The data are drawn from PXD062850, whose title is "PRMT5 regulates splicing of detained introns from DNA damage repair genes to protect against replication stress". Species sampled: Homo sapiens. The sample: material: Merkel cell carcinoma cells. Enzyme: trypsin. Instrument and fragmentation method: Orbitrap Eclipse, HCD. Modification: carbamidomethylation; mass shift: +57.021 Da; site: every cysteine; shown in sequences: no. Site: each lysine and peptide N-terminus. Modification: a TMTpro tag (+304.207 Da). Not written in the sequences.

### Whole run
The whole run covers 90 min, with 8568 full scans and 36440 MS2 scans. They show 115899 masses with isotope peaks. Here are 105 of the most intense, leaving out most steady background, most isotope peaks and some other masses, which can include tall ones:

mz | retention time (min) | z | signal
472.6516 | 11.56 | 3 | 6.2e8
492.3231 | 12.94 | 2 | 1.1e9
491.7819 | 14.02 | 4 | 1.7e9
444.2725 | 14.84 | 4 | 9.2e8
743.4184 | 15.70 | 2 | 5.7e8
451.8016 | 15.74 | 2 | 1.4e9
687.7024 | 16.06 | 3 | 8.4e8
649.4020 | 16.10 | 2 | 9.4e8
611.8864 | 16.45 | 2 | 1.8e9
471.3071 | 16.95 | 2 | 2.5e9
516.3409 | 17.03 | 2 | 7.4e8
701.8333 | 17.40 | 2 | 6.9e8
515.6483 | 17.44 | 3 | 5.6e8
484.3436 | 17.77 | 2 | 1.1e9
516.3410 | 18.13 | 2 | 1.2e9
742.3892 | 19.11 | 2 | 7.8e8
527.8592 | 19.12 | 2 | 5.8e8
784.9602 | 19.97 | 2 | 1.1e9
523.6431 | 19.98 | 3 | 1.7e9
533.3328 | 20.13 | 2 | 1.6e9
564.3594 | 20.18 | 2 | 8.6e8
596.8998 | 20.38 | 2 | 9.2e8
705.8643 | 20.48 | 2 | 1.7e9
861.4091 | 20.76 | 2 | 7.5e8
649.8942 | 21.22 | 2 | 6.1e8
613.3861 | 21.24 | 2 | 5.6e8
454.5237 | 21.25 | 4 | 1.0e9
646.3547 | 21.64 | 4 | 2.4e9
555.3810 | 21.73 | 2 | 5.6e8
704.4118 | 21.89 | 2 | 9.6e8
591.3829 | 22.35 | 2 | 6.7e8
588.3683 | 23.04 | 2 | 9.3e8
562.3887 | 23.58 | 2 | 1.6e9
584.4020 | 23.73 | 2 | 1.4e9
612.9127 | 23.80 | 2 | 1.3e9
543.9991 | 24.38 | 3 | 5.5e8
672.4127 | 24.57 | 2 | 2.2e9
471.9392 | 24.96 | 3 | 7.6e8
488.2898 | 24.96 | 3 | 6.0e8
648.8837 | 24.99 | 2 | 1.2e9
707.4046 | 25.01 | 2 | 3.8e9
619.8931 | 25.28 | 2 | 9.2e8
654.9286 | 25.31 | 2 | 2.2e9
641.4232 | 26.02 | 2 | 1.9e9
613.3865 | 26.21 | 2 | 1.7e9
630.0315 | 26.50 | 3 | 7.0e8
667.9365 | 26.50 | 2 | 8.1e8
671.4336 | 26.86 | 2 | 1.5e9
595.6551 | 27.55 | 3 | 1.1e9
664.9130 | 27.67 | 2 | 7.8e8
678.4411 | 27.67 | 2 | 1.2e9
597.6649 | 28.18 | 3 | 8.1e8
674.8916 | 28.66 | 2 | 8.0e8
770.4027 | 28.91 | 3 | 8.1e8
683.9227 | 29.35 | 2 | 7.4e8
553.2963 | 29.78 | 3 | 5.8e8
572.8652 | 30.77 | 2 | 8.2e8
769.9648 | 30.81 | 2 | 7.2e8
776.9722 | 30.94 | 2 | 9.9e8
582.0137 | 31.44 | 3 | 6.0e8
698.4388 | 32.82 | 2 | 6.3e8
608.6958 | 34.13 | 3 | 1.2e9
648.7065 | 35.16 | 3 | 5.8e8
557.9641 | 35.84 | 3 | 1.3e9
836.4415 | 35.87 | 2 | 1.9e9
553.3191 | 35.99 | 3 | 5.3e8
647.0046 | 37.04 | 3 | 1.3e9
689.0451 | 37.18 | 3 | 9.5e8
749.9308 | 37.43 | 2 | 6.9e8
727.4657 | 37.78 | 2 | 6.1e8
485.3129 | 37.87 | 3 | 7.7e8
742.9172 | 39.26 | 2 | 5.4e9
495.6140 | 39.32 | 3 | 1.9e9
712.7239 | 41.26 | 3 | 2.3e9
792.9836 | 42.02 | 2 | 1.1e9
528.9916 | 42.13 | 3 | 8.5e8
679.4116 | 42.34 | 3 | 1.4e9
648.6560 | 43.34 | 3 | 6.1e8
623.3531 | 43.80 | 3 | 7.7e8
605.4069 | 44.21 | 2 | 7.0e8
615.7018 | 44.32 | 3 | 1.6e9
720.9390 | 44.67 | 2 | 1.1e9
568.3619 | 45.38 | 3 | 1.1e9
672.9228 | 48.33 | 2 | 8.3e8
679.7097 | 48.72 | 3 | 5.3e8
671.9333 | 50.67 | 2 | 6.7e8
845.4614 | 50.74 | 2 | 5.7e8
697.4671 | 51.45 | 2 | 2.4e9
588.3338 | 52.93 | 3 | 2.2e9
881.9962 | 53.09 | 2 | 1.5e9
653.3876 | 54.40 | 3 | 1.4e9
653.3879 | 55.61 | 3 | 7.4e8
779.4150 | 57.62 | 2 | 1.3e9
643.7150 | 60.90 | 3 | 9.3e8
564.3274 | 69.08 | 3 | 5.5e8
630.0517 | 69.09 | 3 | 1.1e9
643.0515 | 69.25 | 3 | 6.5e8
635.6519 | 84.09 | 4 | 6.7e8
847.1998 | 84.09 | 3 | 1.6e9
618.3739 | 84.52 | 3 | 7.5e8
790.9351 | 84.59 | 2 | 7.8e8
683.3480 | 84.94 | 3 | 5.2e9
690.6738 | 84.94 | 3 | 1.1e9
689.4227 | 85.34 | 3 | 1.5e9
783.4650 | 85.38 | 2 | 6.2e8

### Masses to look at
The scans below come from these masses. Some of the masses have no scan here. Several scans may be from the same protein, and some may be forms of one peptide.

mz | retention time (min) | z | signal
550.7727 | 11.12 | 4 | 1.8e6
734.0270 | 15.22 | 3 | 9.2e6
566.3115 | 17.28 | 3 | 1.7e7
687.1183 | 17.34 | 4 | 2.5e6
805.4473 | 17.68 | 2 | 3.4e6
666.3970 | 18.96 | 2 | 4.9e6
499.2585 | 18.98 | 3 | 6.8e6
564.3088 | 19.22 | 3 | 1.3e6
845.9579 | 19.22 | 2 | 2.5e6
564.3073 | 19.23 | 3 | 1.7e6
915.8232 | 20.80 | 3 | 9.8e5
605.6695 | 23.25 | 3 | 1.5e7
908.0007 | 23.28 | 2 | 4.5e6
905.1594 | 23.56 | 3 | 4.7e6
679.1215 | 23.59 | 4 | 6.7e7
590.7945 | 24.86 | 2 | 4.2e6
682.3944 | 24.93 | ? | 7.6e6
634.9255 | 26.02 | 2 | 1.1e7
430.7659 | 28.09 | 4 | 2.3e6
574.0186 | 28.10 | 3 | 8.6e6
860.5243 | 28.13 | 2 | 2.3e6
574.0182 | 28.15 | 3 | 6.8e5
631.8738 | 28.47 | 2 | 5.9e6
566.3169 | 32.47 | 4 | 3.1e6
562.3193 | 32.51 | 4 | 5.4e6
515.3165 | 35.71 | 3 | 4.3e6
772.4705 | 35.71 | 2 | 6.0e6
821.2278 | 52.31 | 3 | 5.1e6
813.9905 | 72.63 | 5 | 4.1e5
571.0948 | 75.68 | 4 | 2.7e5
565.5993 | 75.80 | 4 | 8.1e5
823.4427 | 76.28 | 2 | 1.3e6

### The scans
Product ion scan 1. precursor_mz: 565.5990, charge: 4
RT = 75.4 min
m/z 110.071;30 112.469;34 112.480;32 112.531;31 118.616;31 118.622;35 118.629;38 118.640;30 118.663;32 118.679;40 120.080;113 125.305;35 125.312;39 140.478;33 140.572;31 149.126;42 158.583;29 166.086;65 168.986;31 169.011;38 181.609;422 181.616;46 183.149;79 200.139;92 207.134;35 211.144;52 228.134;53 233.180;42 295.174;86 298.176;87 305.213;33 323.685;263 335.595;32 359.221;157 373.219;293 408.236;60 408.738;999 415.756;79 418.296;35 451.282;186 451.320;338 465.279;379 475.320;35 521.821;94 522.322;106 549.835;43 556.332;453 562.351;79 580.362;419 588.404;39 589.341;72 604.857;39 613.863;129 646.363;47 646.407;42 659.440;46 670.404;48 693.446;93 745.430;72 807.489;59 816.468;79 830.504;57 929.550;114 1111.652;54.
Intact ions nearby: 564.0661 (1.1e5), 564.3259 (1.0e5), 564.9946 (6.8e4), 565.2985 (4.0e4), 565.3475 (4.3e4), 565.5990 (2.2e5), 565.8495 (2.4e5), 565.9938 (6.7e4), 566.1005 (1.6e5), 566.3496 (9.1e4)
Marked peaks:
110.071	H immonium
120.080	F immonium
183.149	internal PL-CO
200.139	internal LN-CO
211.144	internal PL
228.134	internal LN
295.174	b2^2
298.176	internal LSP
305.213	cleaved tag
323.685	b3^2
373.219	b4^2
408.738	b5^2
451.320	y1
465.279	b6^2
521.821	b7^2
522.322	b7^2 13C
556.332	b8-H2O^2
562.351	y2-H2O
580.362	y2
589.341	b2
604.857	b9-H2O^2
613.863	b9^2
646.363	b3
670.404	b10^2
693.446	y3
745.430	b4
807.489	y4
816.468	b5
929.550	b6
1111.652	b8-H2O
Top candidate: FHGVAILSPLLNIEK (0.99)
Source protein: Centriolar coiled-coil protein of 110 kDa (CCP110, O43303)

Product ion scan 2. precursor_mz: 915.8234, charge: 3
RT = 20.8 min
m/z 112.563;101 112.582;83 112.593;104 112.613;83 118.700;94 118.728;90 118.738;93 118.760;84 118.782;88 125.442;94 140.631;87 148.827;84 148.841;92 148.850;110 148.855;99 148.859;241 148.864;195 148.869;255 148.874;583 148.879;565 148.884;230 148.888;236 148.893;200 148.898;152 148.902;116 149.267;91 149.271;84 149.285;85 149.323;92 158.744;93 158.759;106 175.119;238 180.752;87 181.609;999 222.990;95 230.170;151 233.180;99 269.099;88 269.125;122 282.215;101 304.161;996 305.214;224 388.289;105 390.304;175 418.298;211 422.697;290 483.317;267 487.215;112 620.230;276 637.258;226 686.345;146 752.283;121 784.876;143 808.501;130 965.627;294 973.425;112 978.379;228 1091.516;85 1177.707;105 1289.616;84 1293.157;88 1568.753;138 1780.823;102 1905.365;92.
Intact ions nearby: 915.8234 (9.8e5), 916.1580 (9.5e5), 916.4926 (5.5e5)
Marked peaks:
175.119	y1
304.161	y2
305.214	cleaved tag
390.304	a1
418.298	b1
483.317	b3^2
620.230	y4-NH3
637.258	y4
752.283	y5
784.876	y10^2
965.627	b3
978.379	y7
1177.707	b5
1568.753	y10
1780.823	y12
Top candidate: IKDPDASKPEDW(+31.99)DER (0.90)
Source protein: Calreticulin (CALR, P27797)

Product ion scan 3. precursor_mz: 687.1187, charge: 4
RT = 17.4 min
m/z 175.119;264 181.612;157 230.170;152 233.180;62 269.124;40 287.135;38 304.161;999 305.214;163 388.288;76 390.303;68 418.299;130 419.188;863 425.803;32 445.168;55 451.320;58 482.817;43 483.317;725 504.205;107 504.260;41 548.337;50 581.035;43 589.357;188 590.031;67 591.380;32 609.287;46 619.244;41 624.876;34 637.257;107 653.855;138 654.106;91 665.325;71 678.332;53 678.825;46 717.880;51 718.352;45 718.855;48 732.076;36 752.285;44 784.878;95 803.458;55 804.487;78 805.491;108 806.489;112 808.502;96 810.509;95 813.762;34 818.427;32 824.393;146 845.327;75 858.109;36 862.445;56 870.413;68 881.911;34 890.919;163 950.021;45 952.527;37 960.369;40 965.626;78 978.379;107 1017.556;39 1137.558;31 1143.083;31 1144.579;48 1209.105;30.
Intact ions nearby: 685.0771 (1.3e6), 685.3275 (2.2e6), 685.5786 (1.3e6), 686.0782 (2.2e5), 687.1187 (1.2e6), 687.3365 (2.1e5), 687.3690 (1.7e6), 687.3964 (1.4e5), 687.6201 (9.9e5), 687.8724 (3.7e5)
The same neutral mass as scan 2, in a different charge state, but 3 min earlier. The peaks in common include that scan's b3, b3^2, y1, y2, y4, y5, y7 and y10^2.
Marked peaks:
175.119	y1
287.135	y2-NH3
304.161	y2
305.214	cleaved tag
390.303	a1
418.299	b1
419.188	y3
425.803	b2^2
483.317	b3^2
548.337	internal KD
589.357	b5^2
590.031	b8^3
591.380	internal ASK
619.244	y4-H2O
624.876	b6^2
637.257	y4
752.285	y5
784.878	y10^2
803.458	internal PDASK
881.911	y12-H2O^2
890.919	y12^2
960.369	y7-H2O
965.626	b3
978.379	y7
Top candidate: IKDPDASKPEDW(+31.99)DER (0.90)
Source protein: Calreticulin (CALR, P27797)

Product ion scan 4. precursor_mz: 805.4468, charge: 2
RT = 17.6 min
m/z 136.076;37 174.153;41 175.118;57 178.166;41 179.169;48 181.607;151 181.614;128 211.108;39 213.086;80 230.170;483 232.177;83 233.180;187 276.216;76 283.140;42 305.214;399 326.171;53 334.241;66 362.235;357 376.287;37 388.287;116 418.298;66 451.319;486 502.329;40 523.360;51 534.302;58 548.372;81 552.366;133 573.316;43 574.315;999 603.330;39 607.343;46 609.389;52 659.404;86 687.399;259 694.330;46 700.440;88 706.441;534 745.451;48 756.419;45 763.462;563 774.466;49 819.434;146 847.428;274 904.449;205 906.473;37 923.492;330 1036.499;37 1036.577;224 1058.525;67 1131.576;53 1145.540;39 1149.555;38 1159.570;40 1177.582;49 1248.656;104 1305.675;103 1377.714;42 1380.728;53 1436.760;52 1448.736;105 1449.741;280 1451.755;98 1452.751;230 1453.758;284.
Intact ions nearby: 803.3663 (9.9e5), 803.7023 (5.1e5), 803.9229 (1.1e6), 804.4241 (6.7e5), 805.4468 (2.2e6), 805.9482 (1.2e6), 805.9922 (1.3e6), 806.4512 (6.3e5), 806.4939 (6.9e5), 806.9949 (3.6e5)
Marked peaks:
213.086	internal PD
305.214	cleaved tag
326.171	internal PDI
334.241	a1
362.235	b1
451.319	y1
552.366	y2
574.315	b3
609.389	y3
659.404	a4
687.399	b4
706.441	y4
745.451	y5-H2O
763.462	y5
819.434	a5
847.428	b5
904.449	b6
906.473	y6-NH3
923.492	y6
1036.577	y7
1058.525	b8
1131.576	a9
1159.570	b9
1248.656	y9
Top candidate: GPDICGPGTK (0.99)
Source protein: Calreticulin (CALR, P27797)

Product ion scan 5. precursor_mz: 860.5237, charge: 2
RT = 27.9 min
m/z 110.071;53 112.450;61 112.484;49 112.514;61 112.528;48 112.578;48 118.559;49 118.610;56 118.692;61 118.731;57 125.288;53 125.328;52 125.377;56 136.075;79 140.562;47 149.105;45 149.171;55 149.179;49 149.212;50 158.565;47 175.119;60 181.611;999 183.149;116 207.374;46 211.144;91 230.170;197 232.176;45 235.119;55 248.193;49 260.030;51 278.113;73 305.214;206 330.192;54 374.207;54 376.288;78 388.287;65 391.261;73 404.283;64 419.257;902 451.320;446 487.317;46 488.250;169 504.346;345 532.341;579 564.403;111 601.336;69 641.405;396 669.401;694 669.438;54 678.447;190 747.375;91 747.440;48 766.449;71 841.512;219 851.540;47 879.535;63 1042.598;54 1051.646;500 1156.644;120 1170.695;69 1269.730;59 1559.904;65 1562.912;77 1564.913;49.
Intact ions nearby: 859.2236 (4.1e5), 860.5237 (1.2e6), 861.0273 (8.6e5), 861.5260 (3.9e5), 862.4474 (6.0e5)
Marked peaks:
110.071	H immonium
136.075	Y immonium
183.149	internal PI-CO
211.144	internal PI
235.119	internal HP
278.113	internal YN
305.214	cleaved tag
374.207	internal PIY
391.261	a1
419.257	b1
451.320	y1
488.250	internal PIYN
504.346	a2
532.341	b2
564.403	y2
601.336	internal PIYNI
641.405	a3
669.401	b3
678.447	y3
766.449	b4
841.512	y4
851.540	a5
879.535	b5
1042.598	b6
1051.646	y6
1156.644	b7
1269.730	b8
Top candidate: NIHPIYNIK (0.99)
Source protein: KRR1 small subunit processome component homolog (KRR1, Q13601)

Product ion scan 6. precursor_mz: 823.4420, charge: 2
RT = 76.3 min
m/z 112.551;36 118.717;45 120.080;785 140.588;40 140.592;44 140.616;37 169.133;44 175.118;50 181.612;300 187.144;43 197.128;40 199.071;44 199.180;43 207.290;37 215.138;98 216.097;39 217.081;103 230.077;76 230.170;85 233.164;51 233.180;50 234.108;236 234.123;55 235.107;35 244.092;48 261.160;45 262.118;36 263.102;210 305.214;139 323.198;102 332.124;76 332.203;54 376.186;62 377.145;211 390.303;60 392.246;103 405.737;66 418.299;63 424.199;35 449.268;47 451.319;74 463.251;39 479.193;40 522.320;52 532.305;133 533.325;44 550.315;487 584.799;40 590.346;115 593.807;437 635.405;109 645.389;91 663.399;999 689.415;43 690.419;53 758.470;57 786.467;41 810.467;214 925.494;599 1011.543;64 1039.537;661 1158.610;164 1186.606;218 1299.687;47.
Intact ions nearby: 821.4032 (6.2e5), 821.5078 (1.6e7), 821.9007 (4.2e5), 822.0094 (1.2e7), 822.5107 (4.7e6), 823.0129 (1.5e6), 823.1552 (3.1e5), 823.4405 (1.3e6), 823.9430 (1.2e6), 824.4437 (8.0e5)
Marked peaks:
120.080	F immonium
187.144	internal TI-CO
197.128	internal TI-H2O
215.138	internal TI
216.097	y2-H2O
217.081	y2-NH3
230.077	internal DN
233.164	internal IF-CO
234.108	y2
234.123	internal NF-CO
235.107	internal FD-CO
261.160	internal IF
262.118	internal NF
263.102	internal FD
305.214	cleaved tag
376.186	internal IFD
377.145	internal FDN
392.246	b1
449.268	b2
522.320	a3
532.305	b3-H2O
550.315	b3
635.405	a4
645.389	b4-H2O
663.399	b4
810.467	b5
925.494	b6
1011.543	a7
1039.537	b7
1158.610	a8
1186.606	b8
1299.687	b9
Top candidate: SGTIFDNFLITN (0.99)
Source protein: Calreticulin (CALR, P27797)

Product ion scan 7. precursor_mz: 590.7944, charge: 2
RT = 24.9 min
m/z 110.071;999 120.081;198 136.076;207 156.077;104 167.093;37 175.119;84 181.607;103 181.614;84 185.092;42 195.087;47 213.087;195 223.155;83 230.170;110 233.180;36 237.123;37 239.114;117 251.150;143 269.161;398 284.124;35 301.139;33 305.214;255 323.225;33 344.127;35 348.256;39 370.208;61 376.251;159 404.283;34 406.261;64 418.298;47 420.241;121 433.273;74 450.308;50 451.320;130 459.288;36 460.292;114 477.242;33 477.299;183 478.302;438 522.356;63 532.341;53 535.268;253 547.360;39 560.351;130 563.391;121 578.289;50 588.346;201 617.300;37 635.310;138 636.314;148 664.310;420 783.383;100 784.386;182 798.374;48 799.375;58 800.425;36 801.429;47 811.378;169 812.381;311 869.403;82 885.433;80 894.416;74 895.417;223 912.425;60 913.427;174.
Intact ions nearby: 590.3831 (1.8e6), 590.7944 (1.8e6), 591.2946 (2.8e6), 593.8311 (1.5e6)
Marked peaks:
110.071	H immonium
120.081	F immonium
251.150	y2-H2O
269.161	y2
305.214	cleaved tag
370.208	y3
420.241	b1
535.268	b2
636.314	a3
664.310	b3
783.383	a4
811.378	b4
894.416	b5-H2O
912.425	b5
Top candidate: DDEFTHL (0.95)
Source protein: Calreticulin (CALR, P27797)

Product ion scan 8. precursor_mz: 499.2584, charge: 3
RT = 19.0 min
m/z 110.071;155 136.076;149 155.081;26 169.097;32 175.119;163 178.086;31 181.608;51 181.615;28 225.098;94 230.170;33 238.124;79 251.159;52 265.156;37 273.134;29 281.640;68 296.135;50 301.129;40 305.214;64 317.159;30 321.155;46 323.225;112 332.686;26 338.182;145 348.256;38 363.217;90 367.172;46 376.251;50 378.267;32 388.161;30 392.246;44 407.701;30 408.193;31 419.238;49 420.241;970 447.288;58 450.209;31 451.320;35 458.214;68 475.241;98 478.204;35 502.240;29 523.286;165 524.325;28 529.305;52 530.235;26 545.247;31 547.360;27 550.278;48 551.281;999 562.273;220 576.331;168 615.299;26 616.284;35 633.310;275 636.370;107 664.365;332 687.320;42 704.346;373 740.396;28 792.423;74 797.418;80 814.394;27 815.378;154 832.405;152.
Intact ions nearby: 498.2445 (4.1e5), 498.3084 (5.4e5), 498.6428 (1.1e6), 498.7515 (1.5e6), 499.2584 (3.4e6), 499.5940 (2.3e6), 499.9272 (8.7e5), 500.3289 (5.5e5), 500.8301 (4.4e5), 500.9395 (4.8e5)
Marked peaks:
110.071	H immonium
136.076	Y immonium
175.119	y1
225.098	internal SH
238.124	y3^2
273.134	internal HY-CO
281.640	y4^2
296.135	internal ASH
301.129	internal HY
305.214	cleaved tag
317.159	y5^2
321.155	y2-NH3
338.182	y2
367.172	internal AASH
388.161	internal SHY
392.246	a1
407.701	y7-H2O^2
408.193	y7-NH3^2
420.241	b1
458.214	y3-NH3
475.241	y3
523.286	a2
545.247	y4-NH3
551.281	b2
562.273	y4
615.299	y5-H2O
616.284	y5-NH3
633.310	y5
636.370	a3
664.365	b3
687.320	y6-NH3
704.346	y6
792.423	b4
814.394	y7-H2O
815.378	y7-NH3
832.405	y7
Top candidate: DMLQAASHYR (0.99)
Source protein: Nuclear pore complex protein Nup133 (NUP133, Q8WUM0)

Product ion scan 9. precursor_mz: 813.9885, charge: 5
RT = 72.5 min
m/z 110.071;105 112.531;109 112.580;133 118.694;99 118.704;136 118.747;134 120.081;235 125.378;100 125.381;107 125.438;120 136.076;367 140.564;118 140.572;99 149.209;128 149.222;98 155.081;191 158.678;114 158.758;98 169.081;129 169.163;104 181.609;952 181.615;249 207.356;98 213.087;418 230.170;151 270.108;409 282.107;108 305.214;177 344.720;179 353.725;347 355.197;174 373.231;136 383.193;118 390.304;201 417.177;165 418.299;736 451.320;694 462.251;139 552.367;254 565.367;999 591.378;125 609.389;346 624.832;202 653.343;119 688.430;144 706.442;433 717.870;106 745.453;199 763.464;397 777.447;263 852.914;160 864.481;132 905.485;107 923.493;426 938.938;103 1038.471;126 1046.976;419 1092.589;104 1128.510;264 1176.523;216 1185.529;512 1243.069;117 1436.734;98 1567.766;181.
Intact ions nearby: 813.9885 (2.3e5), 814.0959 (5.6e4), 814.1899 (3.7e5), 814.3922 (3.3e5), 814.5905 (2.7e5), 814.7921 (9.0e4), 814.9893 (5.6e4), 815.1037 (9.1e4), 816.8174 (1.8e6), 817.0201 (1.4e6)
Relative to scan 4, this peptide measures about 2456.03 Da heavier. Shared peaks include scan 4's y1, y2, y3, y4, y5 and y6.
Marked peaks:
110.071	H immonium
120.081	F immonium
136.076	Y immonium
155.081	internal GP
213.087	internal PN(+0.98)
270.108	internal GPD
305.214	cleaved tag
344.720	y4-H2O^2
353.725	y4^2
373.231	y5-H2O^2
383.193	internal GPDI
390.304	a1
417.177	internal FGPD
418.299	b1
451.320	y1
462.251	y6^2
552.367	y2
565.367	b2
591.378	y3-H2O
609.389	y3
624.832	y9^2
653.343	y10^2
688.430	y4-H2O
706.442	y4
717.870	y11-H2O^2
745.453	y5-H2O
763.464	y5
777.447	b4
852.914	b12^2
864.481	b5
905.485	y6-H2O
923.493	y6
938.938	b14^2
1038.471	b16-NH3^2
1046.976	b16^2
1092.589	b7
1128.510	b17^2
1176.523	b18-H2O^2
1185.529	b18^2
1436.734	b10
1567.766	b11
Top candidate: LFPN(+0.98)SLDQTDMHGDSEYNIMFGPDICGPGTK (0.98)
Source protein: Calreticulin (CALR, P27797)

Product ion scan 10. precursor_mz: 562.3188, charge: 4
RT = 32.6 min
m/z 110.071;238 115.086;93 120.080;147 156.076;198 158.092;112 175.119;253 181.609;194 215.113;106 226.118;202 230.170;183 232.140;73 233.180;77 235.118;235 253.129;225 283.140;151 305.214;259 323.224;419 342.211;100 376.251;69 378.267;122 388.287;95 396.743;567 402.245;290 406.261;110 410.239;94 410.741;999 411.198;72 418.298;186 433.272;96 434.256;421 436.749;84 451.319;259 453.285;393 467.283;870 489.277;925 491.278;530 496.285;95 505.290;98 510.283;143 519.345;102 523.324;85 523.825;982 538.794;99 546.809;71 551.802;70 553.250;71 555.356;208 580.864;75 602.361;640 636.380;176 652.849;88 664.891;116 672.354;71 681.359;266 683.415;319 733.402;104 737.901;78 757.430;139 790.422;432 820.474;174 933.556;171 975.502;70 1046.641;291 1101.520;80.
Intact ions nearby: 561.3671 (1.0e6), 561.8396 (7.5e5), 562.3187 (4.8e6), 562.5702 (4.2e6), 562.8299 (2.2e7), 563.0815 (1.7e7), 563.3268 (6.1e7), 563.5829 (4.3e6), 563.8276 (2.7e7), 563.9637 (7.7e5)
Marked peaks:
110.071	H immonium
158.092	y1-NH3
175.119	y1
215.113	y2-NH3
226.118	internal PQ
232.140	y2
283.140	internal PQG
305.214	cleaved tag
342.211	b3^2
402.245	y4
410.741	b4^2
411.198	internal PQGQ
418.298	b1
467.283	b5^2
489.277	y5
505.290	b11^3
523.825	b6^2
555.356	b2
602.361	y6
636.380	b8^2
664.891	b9^2
683.415	b3
733.402	y7
757.430	b11^2
790.422	y8
820.474	b4
933.556	b5
975.502	y10
1046.641	b6
Top candidate: IHQHILPQGQGMLSGIGR (0.99)
Source protein: Nuclear pore complex protein Nup133 (NUP133, Q8WUM0)

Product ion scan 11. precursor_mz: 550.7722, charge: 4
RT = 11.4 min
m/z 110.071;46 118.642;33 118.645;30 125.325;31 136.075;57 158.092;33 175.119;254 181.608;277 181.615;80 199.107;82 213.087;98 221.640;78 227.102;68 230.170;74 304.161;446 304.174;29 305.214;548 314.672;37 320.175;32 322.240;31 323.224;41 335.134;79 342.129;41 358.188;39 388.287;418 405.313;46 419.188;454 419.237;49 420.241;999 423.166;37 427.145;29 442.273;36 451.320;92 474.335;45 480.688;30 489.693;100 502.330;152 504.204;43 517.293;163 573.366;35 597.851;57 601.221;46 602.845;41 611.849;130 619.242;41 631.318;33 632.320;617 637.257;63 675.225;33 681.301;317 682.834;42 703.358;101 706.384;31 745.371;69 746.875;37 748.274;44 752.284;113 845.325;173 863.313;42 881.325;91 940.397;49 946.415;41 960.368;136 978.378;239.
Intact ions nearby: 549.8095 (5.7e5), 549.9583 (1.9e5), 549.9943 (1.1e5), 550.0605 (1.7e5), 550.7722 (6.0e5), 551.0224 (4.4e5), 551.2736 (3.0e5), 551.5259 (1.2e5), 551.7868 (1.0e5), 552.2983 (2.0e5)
Compared with scan 3, this peptide measures about 545.39 Da lighter. Shared peaks include scan 3's y1, y2, y3, y4, y5 and y7. Moved by the same mass: scan 3's b3 to 420.241 (b1 here).
Marked peaks:
158.092	y1-NH3
175.119	y1
199.107	internal PE-CO
213.087	internal PD
227.102	internal PE
304.161	y2
305.214	cleaved tag
342.129	internal PED
419.188	y3
420.241	b1
480.688	y7-H2O^2
489.693	y7^2
517.293	b2
602.845	b6-H2O^2
611.849	b6^2
619.242	y4-H2O
632.320	b3
637.257	y4
675.225	internal PEDW(+31.99)D
703.358	b4
752.284	y5
863.313	y6-H2O
881.325	y6
960.368	y7-H2O
978.378	y7
Top candidate: DPDASKPEDW(+31.99)DER (0.90)
Source protein: Calreticulin (CALR, P27797)

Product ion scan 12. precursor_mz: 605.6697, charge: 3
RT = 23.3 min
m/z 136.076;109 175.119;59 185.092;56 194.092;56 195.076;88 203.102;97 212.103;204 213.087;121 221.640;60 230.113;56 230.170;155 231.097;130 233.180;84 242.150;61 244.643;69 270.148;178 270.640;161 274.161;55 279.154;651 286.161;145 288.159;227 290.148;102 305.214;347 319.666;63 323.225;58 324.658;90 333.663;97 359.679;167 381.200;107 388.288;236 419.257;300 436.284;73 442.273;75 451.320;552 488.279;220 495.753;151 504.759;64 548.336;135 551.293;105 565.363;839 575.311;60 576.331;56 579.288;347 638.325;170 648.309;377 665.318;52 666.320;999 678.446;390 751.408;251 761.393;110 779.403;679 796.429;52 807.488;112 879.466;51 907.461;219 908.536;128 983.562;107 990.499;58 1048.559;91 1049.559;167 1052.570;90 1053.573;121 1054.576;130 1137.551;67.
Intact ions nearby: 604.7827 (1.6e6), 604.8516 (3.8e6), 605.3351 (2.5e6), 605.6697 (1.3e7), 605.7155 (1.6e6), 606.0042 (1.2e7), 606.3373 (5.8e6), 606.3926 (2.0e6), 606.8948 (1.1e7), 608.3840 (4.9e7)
Marked peaks:
203.102	internal TE-CO
212.103	internal QT-H2O
213.087	internal TE-H2O
230.113	internal QT
231.097	internal TE
242.150	internal LQ
305.214	cleaved tag
419.257	b1
451.320	y1
548.336	y2-NH3
551.293	a2
565.363	y2
579.288	b2
638.325	a3
648.309	b3-H2O
666.320	b3
678.446	y3
751.408	a4
761.393	b4-H2O
779.403	b4
807.488	y4
879.466	a5
907.461	b5
908.536	y5
990.499	b6-H2O
1137.551	b7
Top candidate: NCSLQTELNK (0.99)
Source protein: Centriolar coiled-coil protein of 110 kDa (CCP110, O43303)

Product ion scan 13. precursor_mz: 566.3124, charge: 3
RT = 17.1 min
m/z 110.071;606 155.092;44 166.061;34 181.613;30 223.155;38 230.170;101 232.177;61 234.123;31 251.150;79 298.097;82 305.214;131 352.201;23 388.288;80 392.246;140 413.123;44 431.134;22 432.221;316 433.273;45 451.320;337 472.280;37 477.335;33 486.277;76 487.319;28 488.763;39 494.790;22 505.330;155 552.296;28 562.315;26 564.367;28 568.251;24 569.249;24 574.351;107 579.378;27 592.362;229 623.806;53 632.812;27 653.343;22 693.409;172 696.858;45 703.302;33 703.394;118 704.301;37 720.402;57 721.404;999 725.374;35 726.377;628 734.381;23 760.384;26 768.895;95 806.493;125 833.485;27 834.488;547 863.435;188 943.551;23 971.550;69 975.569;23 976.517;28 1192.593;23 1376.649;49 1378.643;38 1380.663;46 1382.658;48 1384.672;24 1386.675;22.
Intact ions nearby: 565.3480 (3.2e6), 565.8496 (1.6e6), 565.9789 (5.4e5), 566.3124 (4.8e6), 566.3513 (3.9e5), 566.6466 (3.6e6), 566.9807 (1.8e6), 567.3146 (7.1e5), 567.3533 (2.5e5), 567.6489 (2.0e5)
Marked peaks:
110.071	H immonium
223.155	internal LH-CO
251.150	internal LH
298.097	internal HC
305.214	cleaved tag
392.246	b1
413.123	internal HCD
432.221	y4^2
451.320	y1
477.335	a2
486.277	b6^2
487.319	b2-H2O
488.763	y5^2
505.330	b2
564.367	a3
574.351	b3-H2O
592.362	b3
623.806	b8^2
653.343	y8^2
693.409	a4
703.394	b4-H2O
721.404	b4
726.377	y3
806.493	a5
834.488	b5
863.435	y4
943.551	a6
971.550	b6
976.517	y5
1192.593	y7
Top candidate: SLSELHCDK (0.99)
Source protein: Hemoglobin fetal subunit beta (P02081, Bos taurus) (or a close relative), a common contaminant

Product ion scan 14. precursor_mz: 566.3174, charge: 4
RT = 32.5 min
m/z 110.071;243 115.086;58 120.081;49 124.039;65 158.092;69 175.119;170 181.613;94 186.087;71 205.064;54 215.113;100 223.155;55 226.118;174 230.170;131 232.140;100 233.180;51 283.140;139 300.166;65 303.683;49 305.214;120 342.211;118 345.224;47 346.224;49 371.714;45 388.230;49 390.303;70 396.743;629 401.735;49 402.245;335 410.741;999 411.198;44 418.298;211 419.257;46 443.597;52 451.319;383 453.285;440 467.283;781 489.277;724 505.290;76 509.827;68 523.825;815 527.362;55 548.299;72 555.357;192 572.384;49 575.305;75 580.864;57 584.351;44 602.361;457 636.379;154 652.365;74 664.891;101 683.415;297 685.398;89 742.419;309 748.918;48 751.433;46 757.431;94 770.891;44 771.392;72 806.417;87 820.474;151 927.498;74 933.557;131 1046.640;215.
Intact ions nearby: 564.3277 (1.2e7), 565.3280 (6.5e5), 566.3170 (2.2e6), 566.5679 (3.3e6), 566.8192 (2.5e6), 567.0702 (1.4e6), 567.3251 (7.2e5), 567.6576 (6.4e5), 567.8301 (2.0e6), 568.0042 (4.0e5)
Compared with scan 10, the neutral mass is about 15.99 Da heavier. Shared peaks include that scan's b9^2, b11^2, b11^3, y1, y2, y4, y5 and y6. Moved by the same mass: that scan's y8 to 806.417.
Marked peaks:
110.071	H immonium
158.092	y1-NH3
175.119	y1
186.087	internal QG
205.064	internal GM(+15.99)
215.113	y2-NH3
226.118	internal PQ
232.140	y2
283.140	internal PQG
305.214	cleaved tag
342.211	b3^2
345.224	y3
390.303	a1
401.735	b4-H2O^2
402.245	y4
410.741	b4^2
411.198	internal PQGQ
418.298	b1
443.597	b9^3
467.283	b5^2
489.277	y5
505.290	b11^3
523.825	b6^2
527.362	a2
555.357	b2
584.351	y6-H2O
602.361	y6
636.379	b8^2
664.891	b9^2
683.415	b3
685.398	y7-CH4SO
742.419	y8-CH4SO
748.918	b11-NH3^2
757.431	b11^2
806.417	y8
820.474	b4
927.498	y10-CH4SO
933.557	b5
1046.640	b6
Top candidate: IHQHILPQGQGM(+15.99)LSGIGR (0.99)
Source protein: Nuclear pore complex protein Nup133 (NUP133, Q8WUM0)

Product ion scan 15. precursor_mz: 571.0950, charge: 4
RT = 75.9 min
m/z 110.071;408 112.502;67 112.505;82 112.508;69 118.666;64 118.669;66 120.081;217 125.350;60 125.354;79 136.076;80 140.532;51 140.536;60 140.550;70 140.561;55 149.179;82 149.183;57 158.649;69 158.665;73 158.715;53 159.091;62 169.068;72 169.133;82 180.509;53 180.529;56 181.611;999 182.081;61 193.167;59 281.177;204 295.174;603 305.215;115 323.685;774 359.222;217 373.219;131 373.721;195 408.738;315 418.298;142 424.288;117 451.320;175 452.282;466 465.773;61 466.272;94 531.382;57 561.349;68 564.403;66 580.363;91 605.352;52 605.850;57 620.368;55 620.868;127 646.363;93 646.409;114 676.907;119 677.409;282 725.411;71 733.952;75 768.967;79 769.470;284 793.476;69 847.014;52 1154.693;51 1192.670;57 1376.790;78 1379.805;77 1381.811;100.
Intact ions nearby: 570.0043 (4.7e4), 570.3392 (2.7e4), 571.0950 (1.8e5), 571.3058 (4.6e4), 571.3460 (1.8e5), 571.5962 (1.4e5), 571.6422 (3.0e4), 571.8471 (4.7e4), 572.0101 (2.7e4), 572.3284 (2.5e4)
Against scan 1, the neutral mass is about 21.98 Da heavier. The peaks in common include that scan's b2^2, b3, b3^2, b4^2, b5^2 and y1.
Marked peaks:
110.071	H immonium
120.081	F immonium
295.174	b2^2
305.215	cleaved tag
323.685	b3^2
373.219	b4^2
408.738	b5^2
424.288	a1
451.320	y1
452.282	b1
561.349	a2
620.368	y8^2
646.363	b3
676.907	y9^2
768.967	y11^2
847.014	y13^2
Top candidate: FHGVAILSPLLNIEK with a sodium ion in place of a proton (+21.982 Da); the site is not settled (0.90)
Source protein: Centriolar coiled-coil protein of 110 kDa (CCP110, O43303)

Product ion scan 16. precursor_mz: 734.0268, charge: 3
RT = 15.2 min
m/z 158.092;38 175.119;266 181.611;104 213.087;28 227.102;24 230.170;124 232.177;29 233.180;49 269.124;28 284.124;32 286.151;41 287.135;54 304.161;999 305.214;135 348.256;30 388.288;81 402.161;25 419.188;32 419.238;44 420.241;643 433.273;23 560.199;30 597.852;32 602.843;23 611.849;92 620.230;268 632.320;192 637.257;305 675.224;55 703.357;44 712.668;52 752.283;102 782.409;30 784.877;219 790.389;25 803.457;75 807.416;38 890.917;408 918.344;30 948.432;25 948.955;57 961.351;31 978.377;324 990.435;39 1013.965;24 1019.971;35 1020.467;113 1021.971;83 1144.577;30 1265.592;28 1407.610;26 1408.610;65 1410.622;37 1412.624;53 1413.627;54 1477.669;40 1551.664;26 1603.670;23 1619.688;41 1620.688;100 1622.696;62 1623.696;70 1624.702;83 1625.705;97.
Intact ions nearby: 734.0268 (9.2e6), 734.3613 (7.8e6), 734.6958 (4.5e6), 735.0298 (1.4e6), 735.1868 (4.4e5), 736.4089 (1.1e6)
The same neutral mass as scan 11, in a different charge state, but 4 min later. Recurring here: that scan's b4, b6^2, y1, y2, y3, y4, y5 and y7.
Marked peaks:
158.092	y1-NH3
175.119	y1
213.087	internal PD
227.102	internal PE
284.124	internal PDA
286.151	y2-H2O
287.135	y2-NH3
304.161	y2
305.214	cleaved tag
402.161	y3-NH3
419.188	y3
420.241	b1
560.199	internal PEDW(+31.99)
602.843	b6-H2O^2
611.849	b6^2
620.230	y4-NH3
632.320	b3
637.257	y4
675.224	internal PEDW(+31.99)D
703.357	b4
752.283	y5
782.409	b9^2
784.877	y10^2
790.389	b5
803.457	internal PDASK
890.917	y12^2
948.955	b11^2
961.351	y7-NH3
978.377	y7
Top candidate: DPDASKPEDW(+31.99)DER (0.90)
Source protein: Calreticulin (CALR, P27797)

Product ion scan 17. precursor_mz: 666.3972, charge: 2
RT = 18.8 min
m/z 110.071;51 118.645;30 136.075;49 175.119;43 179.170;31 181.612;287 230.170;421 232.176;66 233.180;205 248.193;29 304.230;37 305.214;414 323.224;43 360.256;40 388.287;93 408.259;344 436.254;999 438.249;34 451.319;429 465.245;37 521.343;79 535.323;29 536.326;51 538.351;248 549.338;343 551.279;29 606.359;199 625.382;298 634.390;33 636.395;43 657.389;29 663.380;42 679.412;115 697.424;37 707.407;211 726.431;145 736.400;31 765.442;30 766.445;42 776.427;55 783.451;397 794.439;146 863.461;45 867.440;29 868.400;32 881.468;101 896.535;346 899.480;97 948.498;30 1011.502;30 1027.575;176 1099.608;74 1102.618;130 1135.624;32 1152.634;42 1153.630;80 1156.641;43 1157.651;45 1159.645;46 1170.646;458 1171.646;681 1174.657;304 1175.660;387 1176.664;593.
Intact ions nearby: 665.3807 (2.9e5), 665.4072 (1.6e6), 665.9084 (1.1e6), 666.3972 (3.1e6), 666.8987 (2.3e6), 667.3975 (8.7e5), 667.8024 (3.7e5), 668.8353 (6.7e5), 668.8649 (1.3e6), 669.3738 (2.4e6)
Marked peaks:
305.214	cleaved tag
408.259	a1
436.254	b1
451.319	y1
521.343	a2
538.351	y2
549.338	b2
606.359	b3
625.382	y3
657.389	precursor-H2O^2
679.412	a4
707.407	b4
726.431	y4
765.442	y5-H2O
766.445	a5
776.427	b5-H2O
783.451	y5
794.439	b5
863.461	b6-H2O
881.468	b6
896.535	y6
Top candidate: MLGTSSK (0.99)
Source protein: Centriolar coiled-coil protein of 110 kDa (CCP110, O43303)

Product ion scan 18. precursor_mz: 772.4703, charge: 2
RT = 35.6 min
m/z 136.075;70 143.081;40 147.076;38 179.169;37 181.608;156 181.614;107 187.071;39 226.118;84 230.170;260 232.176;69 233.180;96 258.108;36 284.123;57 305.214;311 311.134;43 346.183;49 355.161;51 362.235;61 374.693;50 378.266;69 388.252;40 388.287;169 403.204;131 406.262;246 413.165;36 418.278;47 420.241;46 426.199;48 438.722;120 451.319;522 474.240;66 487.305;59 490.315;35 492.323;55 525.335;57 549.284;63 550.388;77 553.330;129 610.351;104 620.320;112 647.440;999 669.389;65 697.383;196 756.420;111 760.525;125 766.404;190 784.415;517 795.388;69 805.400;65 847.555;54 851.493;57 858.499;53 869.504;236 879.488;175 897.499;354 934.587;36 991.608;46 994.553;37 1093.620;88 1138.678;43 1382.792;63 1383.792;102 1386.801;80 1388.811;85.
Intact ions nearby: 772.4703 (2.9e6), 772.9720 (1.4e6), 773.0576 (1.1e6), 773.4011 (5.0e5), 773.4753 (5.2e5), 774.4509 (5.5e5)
Marked peaks:
305.214	cleaved tag
378.266	a1
406.262	b1
451.319	y1
487.305	y7-H2O^2
525.335	a2
550.388	y2
553.330	b2
610.351	b3
647.440	y3
669.389	a4
697.383	b4
756.420	a5
760.525	y4
766.404	b5-H2O
784.415	b5
847.555	y5
869.504	a6
879.488	b6-H2O
897.499	b6
934.587	y6
991.608	y7
994.553	b7
1093.620	b8
1138.678	y8
Top candidate: TFGSSLPVK (0.99)
Source protein: Nuclear pore complex protein Nup133 (NUP133, Q8WUM0)

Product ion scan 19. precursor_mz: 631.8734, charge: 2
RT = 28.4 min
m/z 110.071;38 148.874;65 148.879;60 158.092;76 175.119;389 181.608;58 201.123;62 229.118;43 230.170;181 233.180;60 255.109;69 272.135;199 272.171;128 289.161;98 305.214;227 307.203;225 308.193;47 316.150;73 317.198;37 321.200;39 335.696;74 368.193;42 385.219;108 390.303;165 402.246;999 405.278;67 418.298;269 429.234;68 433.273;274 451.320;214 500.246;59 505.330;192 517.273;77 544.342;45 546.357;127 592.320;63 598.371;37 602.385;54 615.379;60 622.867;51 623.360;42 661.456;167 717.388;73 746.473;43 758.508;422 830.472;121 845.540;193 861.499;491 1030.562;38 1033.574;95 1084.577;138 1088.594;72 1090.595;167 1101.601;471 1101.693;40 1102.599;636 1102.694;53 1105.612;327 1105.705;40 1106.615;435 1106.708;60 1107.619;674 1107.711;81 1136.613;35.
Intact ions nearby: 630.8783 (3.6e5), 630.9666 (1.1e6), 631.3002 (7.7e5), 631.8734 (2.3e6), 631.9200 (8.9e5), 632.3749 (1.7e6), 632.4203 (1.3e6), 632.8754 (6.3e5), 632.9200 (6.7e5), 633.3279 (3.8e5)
Marked peaks:
158.092	y1-NH3
175.119	y1
272.135	y2-NH3
289.161	y2
305.214	cleaved tag
316.150	internal SLD
385.219	y3-NH3
402.246	y3
405.278	a1
429.234	internal LSLD
433.273	b1
500.246	y4-NH3
517.273	y4
546.357	b2
615.379	b3-H2O
622.867	precursor-H2O^2
623.360	precursor-NH3^2
717.388	y6
746.473	b4
830.472	y7
861.499	b5
Top candidate: QLSLDINR (0.99)
Source protein: Bromodomain-containing protein 3 (BRD3, Q15059)

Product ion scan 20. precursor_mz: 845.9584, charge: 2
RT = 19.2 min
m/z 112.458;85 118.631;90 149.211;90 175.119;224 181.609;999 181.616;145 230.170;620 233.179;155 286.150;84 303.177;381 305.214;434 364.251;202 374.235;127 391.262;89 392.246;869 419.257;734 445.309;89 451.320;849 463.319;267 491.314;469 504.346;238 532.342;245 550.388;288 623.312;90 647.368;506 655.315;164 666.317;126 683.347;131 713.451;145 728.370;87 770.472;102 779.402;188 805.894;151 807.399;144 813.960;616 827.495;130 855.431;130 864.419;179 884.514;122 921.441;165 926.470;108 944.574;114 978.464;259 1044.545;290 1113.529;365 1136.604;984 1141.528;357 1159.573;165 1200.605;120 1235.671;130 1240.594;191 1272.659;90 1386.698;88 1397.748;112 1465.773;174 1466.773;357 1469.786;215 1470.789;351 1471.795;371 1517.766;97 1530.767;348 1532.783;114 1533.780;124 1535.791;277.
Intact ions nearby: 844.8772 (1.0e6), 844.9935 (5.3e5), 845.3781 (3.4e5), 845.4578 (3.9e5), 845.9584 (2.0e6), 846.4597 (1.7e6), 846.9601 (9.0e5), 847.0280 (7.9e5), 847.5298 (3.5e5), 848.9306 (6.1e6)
Marked peaks:
305.214	cleaved tag
391.262	a1
419.257	b1
451.320	y1
504.346	a2
532.342	b2
550.388	y2
647.368	b3
713.451	y3
770.472	y4
779.402	a4
807.399	b4
827.495	y5
864.419	b5
884.514	y6
921.441	b6
978.464	b7
1044.545	y7
1113.529	a8
1141.528	b8
1159.573	y8
1240.594	b9
1272.659	y9
Top candidate: NIDCGGGYVK (0.99)
Source protein: Calreticulin (CALR, P27797)

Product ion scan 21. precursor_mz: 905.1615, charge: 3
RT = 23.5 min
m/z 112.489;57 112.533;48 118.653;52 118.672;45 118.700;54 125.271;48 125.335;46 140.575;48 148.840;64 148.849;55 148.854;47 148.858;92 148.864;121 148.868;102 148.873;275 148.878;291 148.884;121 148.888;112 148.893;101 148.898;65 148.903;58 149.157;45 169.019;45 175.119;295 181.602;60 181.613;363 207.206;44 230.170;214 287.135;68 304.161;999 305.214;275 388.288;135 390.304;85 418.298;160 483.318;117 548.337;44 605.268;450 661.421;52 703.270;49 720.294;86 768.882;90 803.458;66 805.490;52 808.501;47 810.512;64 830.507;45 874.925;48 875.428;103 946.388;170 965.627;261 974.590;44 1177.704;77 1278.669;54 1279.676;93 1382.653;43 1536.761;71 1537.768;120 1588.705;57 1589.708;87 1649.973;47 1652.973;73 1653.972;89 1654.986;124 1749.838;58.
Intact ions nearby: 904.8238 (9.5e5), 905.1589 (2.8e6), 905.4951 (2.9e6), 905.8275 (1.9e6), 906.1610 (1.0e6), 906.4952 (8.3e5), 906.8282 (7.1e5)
Against scan 3, this peptide measures about 31.98 Da lighter. The peaks in common include scan 3's b1, b3, b3^2, y1 and y2. Shifted by that mass, divided by the ion's charge: scan 3's y4 to 605.268, y5 to 720.294, y7 to 946.388, y10^2 to 768.882, y12^2 to 874.925.
Marked peaks:
175.119	y1
287.135	y2-NH3
304.161	y2
305.214	cleaved tag
390.304	a1
418.298	b1
483.318	b3^2
548.337	internal KD
605.268	y4
703.270	y5-NH3
720.294	y5
768.882	y10^2
803.458	internal PDASK
874.925	y12^2
946.388	y7
965.627	b3
1177.704	b5
1536.761	y10
1537.768	y10 13C
Top candidate: IKDPDASKPEDWDER (0.99)
Source protein: Calreticulin (CALR, P27797)

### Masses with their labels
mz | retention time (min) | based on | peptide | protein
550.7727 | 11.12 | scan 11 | DPDASKPEDW(+31.99)DER | CALR
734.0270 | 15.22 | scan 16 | DPDASKPEDW(+31.99)DER | CALR
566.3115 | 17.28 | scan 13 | SLSELHCDK | Hemoglobin fetal subunit beta (P02081) of Bos taurus (or a close relative), a contaminant
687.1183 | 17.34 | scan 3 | IKDPDASKPEDW(+31.99)DER | CALR
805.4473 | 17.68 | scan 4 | GPDICGPGTK | CALR
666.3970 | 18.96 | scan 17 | MLGTSSK | CCP110
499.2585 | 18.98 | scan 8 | DMLQAASHYR | NUP133
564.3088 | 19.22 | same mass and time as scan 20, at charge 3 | NIDCGGGYVK | CALR
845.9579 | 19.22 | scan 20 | NIDCGGGYVK | CALR
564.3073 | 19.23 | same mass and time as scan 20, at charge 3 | NIDCGGGYVK | CALR
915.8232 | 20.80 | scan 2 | IKDPDASKPEDW(+31.99)DER | CALR
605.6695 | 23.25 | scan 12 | NCSLQTELNK | CCP110
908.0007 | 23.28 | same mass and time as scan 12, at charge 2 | NCSLQTELNK | CCP110
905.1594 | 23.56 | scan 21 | IKDPDASKPEDWDER | CALR
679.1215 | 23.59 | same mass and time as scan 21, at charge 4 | IKDPDASKPEDWDER | CALR
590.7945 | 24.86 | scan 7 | DDEFTHL | CALR
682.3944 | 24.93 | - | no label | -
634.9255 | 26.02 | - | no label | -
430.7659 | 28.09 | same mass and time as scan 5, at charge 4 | NIHPIYNIK | KRR1
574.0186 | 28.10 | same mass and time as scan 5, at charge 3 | NIHPIYNIK | KRR1
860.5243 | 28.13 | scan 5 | NIHPIYNIK | KRR1
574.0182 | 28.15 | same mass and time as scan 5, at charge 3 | NIHPIYNIK | KRR1
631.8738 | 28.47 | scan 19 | QLSLDINR | BRD3
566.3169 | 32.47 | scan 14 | IHQHILPQGQGM(+15.99)LSGIGR | NUP133
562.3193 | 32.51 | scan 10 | IHQHILPQGQGMLSGIGR | NUP133
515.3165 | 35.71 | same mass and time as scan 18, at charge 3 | TFGSSLPVK | NUP133
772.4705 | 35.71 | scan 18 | TFGSSLPVK | NUP133
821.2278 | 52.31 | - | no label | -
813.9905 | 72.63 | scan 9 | LFPN(+0.98)SLDQTDMHGDSEYNIMFGPDICGPGTK | CALR
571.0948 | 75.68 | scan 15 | FHGVAILSPLLNIEK + a sodium ion in place of a proton (+21.982 Da) (site open) | CCP110
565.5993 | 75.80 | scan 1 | FHGVAILSPLLNIEK | CCP110
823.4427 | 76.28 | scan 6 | SGTIFDNFLITN | CALR

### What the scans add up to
- Scans 1, 12, 15 and 17: 3 peptides of Centriolar coiled-coil protein of 110 kDa (CCP110, O43303). These scans cover residues 38-52, 534-543 and 633-639 of its 1012 residues.
- Scans 2, 3, 4, 6, 7, 9, 11, 16, 20 and 21: 7 peptides of Calreticulin (CALR, P27797). These scans cover residues 102-142, 165-171, 208-222 and 323-334 of its 417 residues.
- Scans 8, 10, 14 and 18: 3 peptides of Nuclear pore complex protein Nup133 (NUP133, Q8WUM0). These scans cover residues 83-91, 240-257 and 734-743 of its 1156 residues.